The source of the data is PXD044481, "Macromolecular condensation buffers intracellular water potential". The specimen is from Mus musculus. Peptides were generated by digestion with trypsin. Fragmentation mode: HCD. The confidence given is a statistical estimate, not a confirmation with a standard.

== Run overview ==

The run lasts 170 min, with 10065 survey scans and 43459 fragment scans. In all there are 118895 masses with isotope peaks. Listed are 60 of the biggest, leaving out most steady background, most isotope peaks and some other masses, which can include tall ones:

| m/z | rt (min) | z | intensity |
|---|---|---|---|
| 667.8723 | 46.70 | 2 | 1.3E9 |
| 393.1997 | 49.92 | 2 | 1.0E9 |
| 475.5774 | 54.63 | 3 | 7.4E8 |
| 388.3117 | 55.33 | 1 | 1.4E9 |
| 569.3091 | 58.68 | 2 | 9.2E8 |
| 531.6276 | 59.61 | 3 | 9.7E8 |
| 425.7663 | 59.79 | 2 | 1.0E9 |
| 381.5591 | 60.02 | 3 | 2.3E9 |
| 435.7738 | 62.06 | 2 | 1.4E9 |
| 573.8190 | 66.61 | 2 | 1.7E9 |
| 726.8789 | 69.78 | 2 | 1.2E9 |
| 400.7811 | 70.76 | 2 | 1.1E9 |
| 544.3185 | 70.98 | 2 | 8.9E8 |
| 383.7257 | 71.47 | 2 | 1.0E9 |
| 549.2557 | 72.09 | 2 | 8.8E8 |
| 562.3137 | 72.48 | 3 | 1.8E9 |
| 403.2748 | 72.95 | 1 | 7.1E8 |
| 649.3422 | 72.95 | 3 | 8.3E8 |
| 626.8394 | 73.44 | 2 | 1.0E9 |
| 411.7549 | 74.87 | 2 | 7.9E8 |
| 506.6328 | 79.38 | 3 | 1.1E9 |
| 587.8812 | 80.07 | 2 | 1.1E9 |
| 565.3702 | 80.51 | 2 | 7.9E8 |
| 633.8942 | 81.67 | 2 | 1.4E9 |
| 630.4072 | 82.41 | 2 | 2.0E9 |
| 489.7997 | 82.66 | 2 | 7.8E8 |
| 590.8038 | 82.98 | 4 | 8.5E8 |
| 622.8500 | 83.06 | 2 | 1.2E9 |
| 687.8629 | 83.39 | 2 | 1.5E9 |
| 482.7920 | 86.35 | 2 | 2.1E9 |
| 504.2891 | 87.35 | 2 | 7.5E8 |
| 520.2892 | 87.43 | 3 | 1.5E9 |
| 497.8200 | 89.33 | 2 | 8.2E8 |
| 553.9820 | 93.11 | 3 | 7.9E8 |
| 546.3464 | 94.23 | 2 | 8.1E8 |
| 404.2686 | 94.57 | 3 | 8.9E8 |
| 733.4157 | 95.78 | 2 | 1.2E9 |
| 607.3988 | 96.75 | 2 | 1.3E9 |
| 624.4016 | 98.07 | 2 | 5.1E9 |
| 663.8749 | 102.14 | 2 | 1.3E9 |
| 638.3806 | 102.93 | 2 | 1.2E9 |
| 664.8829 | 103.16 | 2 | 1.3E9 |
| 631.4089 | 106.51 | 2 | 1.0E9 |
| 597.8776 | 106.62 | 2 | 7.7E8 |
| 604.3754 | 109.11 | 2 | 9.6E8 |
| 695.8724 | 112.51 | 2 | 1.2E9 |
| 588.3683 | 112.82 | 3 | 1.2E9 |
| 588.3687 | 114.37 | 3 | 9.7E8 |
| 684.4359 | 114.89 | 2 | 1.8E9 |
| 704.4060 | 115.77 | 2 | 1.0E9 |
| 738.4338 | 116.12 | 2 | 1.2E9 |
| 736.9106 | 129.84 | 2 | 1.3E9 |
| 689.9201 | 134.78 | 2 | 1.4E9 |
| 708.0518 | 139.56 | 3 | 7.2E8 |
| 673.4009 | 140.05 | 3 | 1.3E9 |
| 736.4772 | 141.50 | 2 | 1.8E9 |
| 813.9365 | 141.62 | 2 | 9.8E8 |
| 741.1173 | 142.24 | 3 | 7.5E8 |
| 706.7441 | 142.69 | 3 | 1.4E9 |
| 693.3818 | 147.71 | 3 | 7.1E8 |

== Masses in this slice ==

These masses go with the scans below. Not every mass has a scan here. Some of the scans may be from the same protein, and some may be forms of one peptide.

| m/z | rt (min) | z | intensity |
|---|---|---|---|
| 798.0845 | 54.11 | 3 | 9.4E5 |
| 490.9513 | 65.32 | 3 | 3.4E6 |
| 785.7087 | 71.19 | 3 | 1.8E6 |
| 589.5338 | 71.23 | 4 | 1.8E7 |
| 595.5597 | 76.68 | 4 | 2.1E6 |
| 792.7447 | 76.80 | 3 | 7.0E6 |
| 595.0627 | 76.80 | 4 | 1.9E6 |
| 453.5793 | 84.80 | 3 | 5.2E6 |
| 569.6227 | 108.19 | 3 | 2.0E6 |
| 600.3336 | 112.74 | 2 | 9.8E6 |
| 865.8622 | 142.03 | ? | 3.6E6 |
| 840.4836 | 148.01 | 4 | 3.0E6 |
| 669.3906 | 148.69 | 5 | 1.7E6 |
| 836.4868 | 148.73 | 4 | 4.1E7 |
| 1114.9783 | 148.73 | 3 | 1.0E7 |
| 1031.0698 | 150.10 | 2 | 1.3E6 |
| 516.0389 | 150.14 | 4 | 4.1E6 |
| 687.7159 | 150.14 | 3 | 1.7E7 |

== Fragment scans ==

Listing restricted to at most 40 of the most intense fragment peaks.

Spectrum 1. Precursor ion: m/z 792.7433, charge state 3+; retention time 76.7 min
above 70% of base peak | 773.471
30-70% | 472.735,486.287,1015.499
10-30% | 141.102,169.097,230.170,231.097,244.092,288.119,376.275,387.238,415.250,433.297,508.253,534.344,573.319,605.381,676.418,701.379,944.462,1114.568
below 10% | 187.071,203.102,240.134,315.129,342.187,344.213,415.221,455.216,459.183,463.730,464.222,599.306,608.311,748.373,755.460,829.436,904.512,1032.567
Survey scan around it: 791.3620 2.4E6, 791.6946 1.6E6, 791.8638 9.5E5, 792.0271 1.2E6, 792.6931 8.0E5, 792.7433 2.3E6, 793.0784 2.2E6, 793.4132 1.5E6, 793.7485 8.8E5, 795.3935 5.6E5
Interpretation: [+229.1629]-NAASQQDAVTEGAMPAATGK[+229.1629]
Estimated confidence: 99%
Protein: Myb-binding protein 1A (Mybbp1a, Q7TPV4)
Fragment ions: 376.275 = y1 +K[+229.1629], 433.297 = y2 +G, 534.344 = y3 +T, 605.381 = y4 +A, 676.418 = y5 +A, 773.471 = y6 +P, 387.238 = y6++, 904.512 = y7 +M, 1032.567 = y9 +GA, 344.213 = b1 +[+229.1629]-N, 415.250 = b2 +A, 486.287 = b3 +A, 573.319 = b4 +S, 701.379 = b5 +Q, 829.436 = b6 +Q, 944.462 = b7 +D, 1015.499 = b8 +A, 1114.568 = b9 +V, 755.460 = y6-H2O, 141.102 = int. PA-CO, 169.097 = int. PA, 187.071 = int. DA, 203.102 = int. TE-CO, 231.097 = int. TE, 240.134 = int. PAA, 244.092 = int. QD, 288.119 = int. TEG, 315.129 = int. QDA, 459.183 = int. SQQD, 230.170 = whole tag

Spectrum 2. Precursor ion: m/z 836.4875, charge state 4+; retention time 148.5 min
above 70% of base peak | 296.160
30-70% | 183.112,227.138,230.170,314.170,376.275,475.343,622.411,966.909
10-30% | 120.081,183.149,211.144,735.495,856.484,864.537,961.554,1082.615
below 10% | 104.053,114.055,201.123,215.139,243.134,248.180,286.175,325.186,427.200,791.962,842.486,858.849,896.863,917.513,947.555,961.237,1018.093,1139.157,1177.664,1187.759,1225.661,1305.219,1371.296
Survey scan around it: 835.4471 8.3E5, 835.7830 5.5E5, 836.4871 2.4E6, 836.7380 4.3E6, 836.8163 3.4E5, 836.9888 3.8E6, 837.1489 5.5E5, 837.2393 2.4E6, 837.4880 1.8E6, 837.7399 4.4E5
Interpretation: [+42.0106]-ALSMPLNGLK[+229.1629]EEDK[+229.1629]EPLIELFVK[+229.1629]
Estimated confidence: 99%
Protein: Chloride intracellular channel protein 4 (Clic4, Q9QYB1)
Fragment ions: 376.275 = y1 +K[+229.1629], 475.343 = y2 +V, 622.411 = y3 +F, 735.495 = y4 +L, 864.537 = y5 +E, 1187.759 = y8 +PLI, 858.849 = y16+++, 896.863 = y17+++ +N, 966.909 = y19+++ +PL, 114.055 = b1 +[+42.0106]-A, 227.138 = b2 +L, 314.170 = b3 +S, 296.160 = b3-H2O, 427.200 = b4-H2O, 286.175 = a3, 183.112 = int. LS-H2O, 183.149 = int. PL-CO, 201.123 = int. LS, 211.144 = int. PL, 215.139 = int. IE-CO, 243.134 = int. IE, 325.186 = int. PLN, 104.053 = imm M, 120.081 = imm F, 230.170 = whole tag

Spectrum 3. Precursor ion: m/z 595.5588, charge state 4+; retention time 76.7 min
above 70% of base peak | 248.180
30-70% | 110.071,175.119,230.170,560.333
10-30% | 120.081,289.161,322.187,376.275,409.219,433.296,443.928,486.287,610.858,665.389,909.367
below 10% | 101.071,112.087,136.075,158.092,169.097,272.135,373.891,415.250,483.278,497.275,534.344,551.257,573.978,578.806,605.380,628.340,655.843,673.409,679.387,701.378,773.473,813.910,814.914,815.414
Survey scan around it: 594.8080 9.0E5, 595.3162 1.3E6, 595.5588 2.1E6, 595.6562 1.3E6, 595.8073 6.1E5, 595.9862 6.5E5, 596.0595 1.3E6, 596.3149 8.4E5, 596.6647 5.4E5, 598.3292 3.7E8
Interpretation: [+229.1629]-NAASQQ[+0.9840]DAVTEGAMPAATGK[+229.1629] selected as M+2
Estimated confidence: 60%
Lower-ranked matches: [+229.1629]-NAASQQDAVTEGAMPAATGK[+229.1629] selected as M+3 [25%]
The extra dalton could be deamidation or an isotope peak.
Protein: Myb-binding protein 1A (Mybbp1a, Q7TPV4)
Fragment ions under the best match: 376.275 = y1 +K[+229.1629], 433.296 = y2 +G, 534.344 = y3 +T, 605.380 = y4 +A, 773.473 = y6 +PA, 415.250 = b2 +[+229.1629]-NA, 486.287 = b3 +A, 701.378 = b5 +SQ, 101.071 = imm Q, 230.170 = whole tag

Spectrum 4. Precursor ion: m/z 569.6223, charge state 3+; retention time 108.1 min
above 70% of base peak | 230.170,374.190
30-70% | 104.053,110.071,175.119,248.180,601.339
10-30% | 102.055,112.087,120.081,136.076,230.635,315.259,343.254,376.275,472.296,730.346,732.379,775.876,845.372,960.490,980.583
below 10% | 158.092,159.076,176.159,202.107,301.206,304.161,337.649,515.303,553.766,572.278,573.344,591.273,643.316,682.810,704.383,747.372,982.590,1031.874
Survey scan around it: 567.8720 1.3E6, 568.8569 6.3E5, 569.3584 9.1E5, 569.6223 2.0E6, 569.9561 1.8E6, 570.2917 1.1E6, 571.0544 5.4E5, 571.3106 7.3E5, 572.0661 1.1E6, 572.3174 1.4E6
Interpretation: [+229.1629]-IEEMLDSAERER
Estimated confidence: 99%
Protein: Double-strand break repair protein MRE11 (Mre11, Q61216)
Fragment ions: 175.119 = y1 +R, 304.161 = y2 +E, 230.635 = y3++ +R, 747.372 = y6 +SAE, 374.190 = y6++, 553.766 = y9++ +MLD, 682.810 = y11++ +EE, 343.254 = b1 +[+229.1629]-I, 472.296 = b2 +E, 601.339 = b3 +E, 732.379 = b4 +M, 960.490 = b6 +LD, 158.092 = y1-NH3, 572.278 = y4-NH3, 643.316 = y5-NH3, 730.346 = y6-NH3, 845.372 = y7-NH3, 315.259 = a1, 573.344 = a3, 704.383 = a4, 159.076 = int. SA, 102.055 = imm E, 104.053 = imm M, 112.087 = imm R-NH3, 230.170 = whole tag

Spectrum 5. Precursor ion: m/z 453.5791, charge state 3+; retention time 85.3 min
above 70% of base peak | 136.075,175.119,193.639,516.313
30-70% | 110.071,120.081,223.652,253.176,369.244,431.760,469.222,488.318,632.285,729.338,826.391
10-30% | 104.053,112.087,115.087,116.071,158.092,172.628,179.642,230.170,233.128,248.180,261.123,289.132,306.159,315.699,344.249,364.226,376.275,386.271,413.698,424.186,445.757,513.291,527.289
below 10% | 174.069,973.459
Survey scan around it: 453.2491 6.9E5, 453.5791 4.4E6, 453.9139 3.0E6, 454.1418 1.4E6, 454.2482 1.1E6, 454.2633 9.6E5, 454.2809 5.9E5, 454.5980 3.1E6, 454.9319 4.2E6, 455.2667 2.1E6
Interpretation: [+229.1629]-RFPPYYMR
Estimated confidence: 99%
Protein: Y-box-binding protein 1 (Ybx1, P62960)
Fragment ions: 175.119 = y1 +R, 306.159 = y2 +M, 469.222 = y3 +Y, 632.285 = y4 +Y, 729.338 = y5 +P, 826.391 = y6 +P, 413.698 = y6++, 973.459 = y7 +F, 386.271 = b1 +[+229.1629]-R, 193.639 = b1++, 315.699 = b3++ +FP, 364.226 = b4++ +P, 445.757 = b5++ +Y, 527.289 = b6++ +Y, 158.092 = y1-NH3, 289.132 = y2-NH3, 516.313 = b2-NH3, 233.128 = int. PY-CO, 261.123 = int. PY, 424.186 = int. PYY, 104.053 = imm M, 112.087 = imm R-NH3, 120.081 = imm F, 136.075 = imm Y, 230.170 = whole tag

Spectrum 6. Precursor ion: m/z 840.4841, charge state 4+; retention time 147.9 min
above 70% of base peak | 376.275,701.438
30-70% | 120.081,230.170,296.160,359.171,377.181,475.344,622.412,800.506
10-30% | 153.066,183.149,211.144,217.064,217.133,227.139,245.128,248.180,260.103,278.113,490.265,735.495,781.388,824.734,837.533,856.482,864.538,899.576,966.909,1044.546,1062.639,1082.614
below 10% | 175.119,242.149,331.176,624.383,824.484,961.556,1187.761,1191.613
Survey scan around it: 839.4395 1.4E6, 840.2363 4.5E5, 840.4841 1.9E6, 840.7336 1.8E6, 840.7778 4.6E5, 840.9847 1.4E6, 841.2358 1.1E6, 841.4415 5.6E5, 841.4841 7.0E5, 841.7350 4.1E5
Compared with scan 2, the neutral mass is about 15.99 Da heavier. Shared peaks include that scan's b2, y1, y2, y3, y4, y5, y8 and y19+++.
Interpretation: [+42.0106]-ALSM[+15.9949]PLNGLK[+229.1629]EEDK[+229.1629]EPLIELFVK[+229.1629]
Estimated confidence: 90%
Protein: Chloride intracellular channel protein 4 (Clic4, Q9QYB1)
Fragment ions: 376.275 = y1 +K[+229.1629], 475.344 = y2 +V, 622.412 = y3 +F, 735.495 = y4 +L, 864.538 = y5 +E, 1187.761 = y8 +PLI, 837.533 = y10++ +K[+229.1629]E, 966.909 = y19+++, 227.139 = b2 +[+42.0106]-AL, 296.160 = b3-H2O, 824.484 = p-CH4SO++++, 120.081 = imm F, 230.170 = whole tag, 824.734 = p-CH4SO++++ isotope

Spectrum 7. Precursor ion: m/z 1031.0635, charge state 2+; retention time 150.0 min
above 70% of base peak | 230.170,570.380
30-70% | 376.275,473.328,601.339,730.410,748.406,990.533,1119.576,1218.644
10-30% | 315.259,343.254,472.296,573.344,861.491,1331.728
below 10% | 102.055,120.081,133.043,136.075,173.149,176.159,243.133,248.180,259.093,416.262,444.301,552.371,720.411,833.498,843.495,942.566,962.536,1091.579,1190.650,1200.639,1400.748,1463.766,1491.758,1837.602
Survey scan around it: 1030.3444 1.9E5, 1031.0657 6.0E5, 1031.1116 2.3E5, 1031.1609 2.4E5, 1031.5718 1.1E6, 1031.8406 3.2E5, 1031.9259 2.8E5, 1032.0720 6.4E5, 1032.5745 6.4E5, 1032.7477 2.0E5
Interpretation: [+229.1629]-IEEFLEEVLC[+57.0215]PPK[+229.1629]
Estimated confidence: 90%
Protein: Chloride intracellular channel protein 4 (Clic4, Q9QYB1)
Fragment ions: 376.275 = y1 +K[+229.1629], 473.328 = y2 +P, 570.380 = y3 +P, 730.410 = y4 +C[+57.0215], 843.495 = y5 +L, 942.566 = y6 +V, 1200.639 = y8 +EE, 343.254 = b1 +[+229.1629]-I, 472.296 = b2 +E, 601.339 = b3 +E, 748.406 = b4 +F, 861.491 = b5 +L, 990.533 = b6 +E, 1119.576 = b7 +E, 1218.644 = b8 +V, 1331.728 = b9 +L, 1491.758 = b10 +C[+57.0215], 552.371 = y3-H2O, 315.259 = a1, 444.301 = a2, 573.344 = a3, 720.411 = a4, 833.498 = a5, 962.536 = a6, 1091.579 = a7, 1190.650 = a8, 1463.766 = a10, 243.133 = int. LE, 259.093 = int. EE, 102.055 = imm E, 120.081 = imm F, 133.043 = imm C(cam), 230.170 = whole tag

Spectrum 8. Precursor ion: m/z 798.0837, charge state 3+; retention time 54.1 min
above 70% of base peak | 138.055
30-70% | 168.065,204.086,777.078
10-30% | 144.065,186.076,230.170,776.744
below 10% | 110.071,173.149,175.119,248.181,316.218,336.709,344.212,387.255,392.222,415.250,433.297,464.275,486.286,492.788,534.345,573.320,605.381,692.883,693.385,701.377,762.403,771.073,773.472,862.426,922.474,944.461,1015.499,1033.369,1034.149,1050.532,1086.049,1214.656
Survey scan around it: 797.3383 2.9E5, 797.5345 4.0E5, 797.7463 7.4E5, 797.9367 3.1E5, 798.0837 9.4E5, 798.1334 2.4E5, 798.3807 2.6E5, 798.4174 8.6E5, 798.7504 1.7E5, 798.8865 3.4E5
Against scan 1, this peptide measures about 16.02 Da heavier. Shared peaks include scan 1's b4, b5, b7, b8, y2, y3, y4 and y6.
Interpretation: [+229.1629]-NAASQQDAVTEGAM[+15.9949]PAATGK[+229.1629]
Estimated confidence: 90%
Protein: Myb-binding protein 1A (Mybbp1a, Q7TPV4)
Fragment ions: 433.297 = y2 +GK[+229.1629], 534.345 = y3 +T, 605.381 = y4 +A, 773.472 = y6 +PA, 344.212 = b1 +[+229.1629]-N, 415.250 = b2 +A, 486.286 = b3 +A, 573.320 = b4 +S, 701.377 = b5 +Q, 944.461 = b7 +QD, 1015.499 = b8 +A, 1214.656 = y11-CH4SO, 316.218 = a1, 387.255 = a2, 776.744 = p-CH4SO+++, 230.170 = whole tag, 777.078 = p-CH4SO+++ isotope

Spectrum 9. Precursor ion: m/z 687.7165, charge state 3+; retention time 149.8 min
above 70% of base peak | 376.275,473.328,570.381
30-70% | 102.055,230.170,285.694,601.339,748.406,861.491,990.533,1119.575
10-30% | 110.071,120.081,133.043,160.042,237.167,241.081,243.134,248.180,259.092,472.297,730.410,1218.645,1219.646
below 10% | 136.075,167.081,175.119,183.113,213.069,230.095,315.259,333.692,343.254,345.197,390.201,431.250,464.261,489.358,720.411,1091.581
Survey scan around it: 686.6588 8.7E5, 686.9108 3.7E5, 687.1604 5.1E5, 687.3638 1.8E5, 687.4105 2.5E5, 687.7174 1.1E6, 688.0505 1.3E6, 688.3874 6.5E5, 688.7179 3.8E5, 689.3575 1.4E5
The same neutral mass as scan 7, at another charge and at about the same time. The peaks in common include scan 7's b5, b6, b7, b8, y1, y2, y3 and y4.
Interpretation: [+229.1629]-IEEFLEEVLC[+57.0215]PPK[+229.1629]
Estimated confidence: 99%
Protein: Chloride intracellular channel protein 4 (Clic4, Q9QYB1)
Fragment ions: 376.275 = y1 +K[+229.1629], 473.328 = y2 +P, 237.167 = y2++, 570.381 = y3 +P, 285.694 = y3++, 730.410 = y4 +C[+57.0215], 343.254 = b1 +[+229.1629]-I, 472.297 = b2 +E, 601.339 = b3 +E, 748.406 = b4 +F, 861.491 = b5 +L, 990.533 = b6 +E, 1119.575 = b7 +E, 1218.645 = b8 +V, 315.259 = a1, 720.411 = a4, 1091.581 = a7, 241.081 = int. EE-H2O, 243.134 = int. LE, 259.092 = int. EE, 390.201 = int. EFL, 102.055 = imm E, 120.081 = imm F, 133.043 = imm C(cam), 230.170 = whole tag, 1219.646 = b8 isotope

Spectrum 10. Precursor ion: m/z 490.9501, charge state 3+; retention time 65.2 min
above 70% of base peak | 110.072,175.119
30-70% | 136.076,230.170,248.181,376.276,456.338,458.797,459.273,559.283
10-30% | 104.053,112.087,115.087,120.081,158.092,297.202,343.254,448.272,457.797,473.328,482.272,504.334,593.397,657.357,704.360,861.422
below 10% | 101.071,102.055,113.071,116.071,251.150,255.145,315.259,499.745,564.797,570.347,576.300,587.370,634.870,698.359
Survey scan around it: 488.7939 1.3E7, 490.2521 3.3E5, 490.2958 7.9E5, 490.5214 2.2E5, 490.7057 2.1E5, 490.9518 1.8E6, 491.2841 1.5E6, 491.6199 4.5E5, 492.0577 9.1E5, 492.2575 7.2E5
Interpretation: [+229.1629]-LLHYRPSAER
Estimated confidence: 99%
Protein: Alpha-1,3-mannosyl-glycoprotein 2-beta-N-acetylglucosaminyltransferase (Mgat1, P27808)
Fragment ions: 175.119 = y1 +R, 559.283 = y5, 564.797 = y9++, 343.254 = b1 +[+229.1629]-L, 456.338 = b2 +L, 593.397 = b3 +H, 297.202 = b3++, 158.092 = y1-NH3, 698.359 = y6-NH3, 861.422 = y7-NH3, 499.745 = y8-NH3++, 448.272 = b5-NH3++, 315.259 = a1, 251.150 = int. LH, 102.055 = imm E, 110.072 = imm H, 112.087 = imm R-NH3, 136.076 = imm Y, 230.170 = whole tag

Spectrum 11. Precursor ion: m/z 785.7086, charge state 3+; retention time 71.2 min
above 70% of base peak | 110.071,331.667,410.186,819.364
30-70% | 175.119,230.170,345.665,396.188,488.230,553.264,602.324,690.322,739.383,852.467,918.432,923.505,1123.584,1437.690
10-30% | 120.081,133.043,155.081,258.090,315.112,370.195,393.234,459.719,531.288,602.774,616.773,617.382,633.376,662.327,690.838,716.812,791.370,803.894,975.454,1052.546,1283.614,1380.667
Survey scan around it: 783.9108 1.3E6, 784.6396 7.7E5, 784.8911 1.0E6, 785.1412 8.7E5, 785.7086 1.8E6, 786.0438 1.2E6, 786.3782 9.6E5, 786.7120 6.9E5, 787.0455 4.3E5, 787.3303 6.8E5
Interpretation: [+229.1629]-YC[+57.0215]HEVGPC[+57.0215]AEALHAQVER
Estimated confidence: 99%
Protein: Myb-binding protein 1A (Mybbp1a, Q7TPV4)
Fragment ions: 175.119 = y1 +R, 531.288 = y4 +QVE, 602.324 = y5 +A, 739.383 = y6 +H, 370.195 = y6++, 852.467 = y7 +L, 923.505 = y8 +A, 1052.546 = y9 +E, 1123.584 = y10 +A, 1283.614 = y11 +C[+57.0215], 1380.667 = y12 +P, 690.838 = y12++, 1437.690 = y13 +G, 393.234 = b1 +[+229.1629]-Y, 553.264 = b2 +C[+57.0215], 690.322 = b3 +H, 345.665 = b3++, 819.364 = b4 +E, 410.186 = b4++, 918.432 = b5 +V, 459.719 = b5++, 975.454 = b6 +G, 488.230 = b6++, 616.773 = b8++ +PC[+57.0215], 716.812 = b10++ +AE, 662.327 = a3, 791.370 = a4, 155.081 = int. GP, 258.090 = int. PC[+57.0215], 315.112 = int. GPC[+57.0215], 110.071 = imm H, 133.043 = imm C(cam), 230.170 = whole tag

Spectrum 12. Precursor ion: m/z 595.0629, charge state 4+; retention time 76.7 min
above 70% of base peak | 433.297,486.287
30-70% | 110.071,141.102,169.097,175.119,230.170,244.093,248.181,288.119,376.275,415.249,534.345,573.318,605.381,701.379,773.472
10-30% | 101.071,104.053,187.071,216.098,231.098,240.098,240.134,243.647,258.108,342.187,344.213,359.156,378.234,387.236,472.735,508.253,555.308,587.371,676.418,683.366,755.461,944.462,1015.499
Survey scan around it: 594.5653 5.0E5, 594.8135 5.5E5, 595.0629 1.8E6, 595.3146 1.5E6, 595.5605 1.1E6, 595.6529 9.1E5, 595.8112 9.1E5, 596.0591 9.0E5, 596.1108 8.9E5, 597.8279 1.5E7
Interpretation: [+229.1629]-NAASQQDAVTEGAMPAATGK[+229.1629] selected as M+1
Estimated confidence: 99%
Protein: Myb-binding protein 1A (Mybbp1a, Q7TPV4)
Fragment ions: 376.275 = y1 +K[+229.1629], 433.297 = y2 +G, 534.345 = y3 +T, 605.381 = y4 +A, 676.418 = y5 +A, 773.472 = y6 +P, 387.236 = y6++, 344.213 = b1 +[+229.1629]-N, 415.249 = b2 +A, 486.287 = b3 +A, 573.318 = b4 +S, 701.379 = b5 +Q, 944.462 = b7 +QD, 1015.499 = b8 +A, 587.371 = y4-H2O, 755.461 = y6-H2O, 378.234 = y6-H2O++, 555.308 = b4-H2O, 683.366 = b5-H2O, 141.102 = int. PA-CO, 169.097 = int. PA, 187.071 = int. DA, 216.098 = int. SQ, 231.098 = int. TE, 240.098 = int. EGA-H2O, 240.134 = int. PAA, 244.093 = int. QD, 258.108 = int. EGA, 288.119 = int. TEG, 359.156 = int. TEGA, 101.071 = imm Q, 104.053 = imm M, 230.170 = whole tag

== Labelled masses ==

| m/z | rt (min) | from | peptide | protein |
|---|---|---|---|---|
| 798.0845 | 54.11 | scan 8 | [+229.1629]-NAASQQDAVTEGAM[+15.9949]PAATGK[+229.1629] | Mybbp1a |
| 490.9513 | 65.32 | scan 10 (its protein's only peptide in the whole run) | [+229.1629]-LLHYRPSAER | Mgat1 (rests on one peptide) |
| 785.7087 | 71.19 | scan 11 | [+229.1629]-YC[+57.0215]HEVGPC[+57.0215]AEALHAQVER | Mybbp1a |
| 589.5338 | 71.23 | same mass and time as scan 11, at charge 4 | [+229.1629]-YC[+57.0215]HEVGPC[+57.0215]AEALHAQVER | Mybbp1a |
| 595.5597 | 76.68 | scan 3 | [+229.1629]-NAASQQ[+0.9840]DAVTEGAMPAATGK[+229.1629] selected as M+2 (uncertain) | Mybbp1a |
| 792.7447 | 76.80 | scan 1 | [+229.1629]-NAASQQDAVTEGAMPAATGK[+229.1629] | Mybbp1a |
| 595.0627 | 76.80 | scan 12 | [+229.1629]-NAASQQDAVTEGAMPAATGK[+229.1629] selected as M+1 | Mybbp1a |
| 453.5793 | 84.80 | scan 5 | [+229.1629]-RFPPYYMR | Ybx1 |
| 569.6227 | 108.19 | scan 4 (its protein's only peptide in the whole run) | [+229.1629]-IEEMLDSAERER | Mre11 (rests on one peptide) |
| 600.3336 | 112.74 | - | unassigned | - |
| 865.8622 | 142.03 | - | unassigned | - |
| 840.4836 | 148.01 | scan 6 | [+42.0106]-ALSM[+15.9949]PLNGLK[+229.1629]EEDK[+229.1629]EPLIELFVK[+229.1629] | Clic4 |
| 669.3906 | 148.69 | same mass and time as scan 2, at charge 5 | [+42.0106]-ALSMPLNGLK[+229.1629]EEDK[+229.1629]EPLIELFVK[+229.1629] | Clic4 |
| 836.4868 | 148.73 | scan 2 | [+42.0106]-ALSMPLNGLK[+229.1629]EEDK[+229.1629]EPLIELFVK[+229.1629] | Clic4 |
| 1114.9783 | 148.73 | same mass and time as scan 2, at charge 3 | [+42.0106]-ALSMPLNGLK[+229.1629]EEDK[+229.1629]EPLIELFVK[+229.1629] | Clic4 |
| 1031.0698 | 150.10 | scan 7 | [+229.1629]-IEEFLEEVLC[+57.0215]PPK[+229.1629] | Clic4 |
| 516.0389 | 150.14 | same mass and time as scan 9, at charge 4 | [+229.1629]-IEEFLEEVLC[+57.0215]PPK[+229.1629] | Clic4 |
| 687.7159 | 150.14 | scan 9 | [+229.1629]-IEEFLEEVLC[+57.0215]PPK[+229.1629] | Clic4 |

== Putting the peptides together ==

- Scans 1, 3, 8, 11 and 12: 2 peptides of Myb-binding protein 1A (Mybbp1a, Q7TPV4). These scans cover residues 889-906 and 1195-1214 of its 1344 residues.
- Scans 2, 6, 7 and 9: 2 peptides of Chloride intracellular channel protein 4 (Clic4, Q9QYB1). These scans cover residues 2-24 and 91-103 of its 253 residues.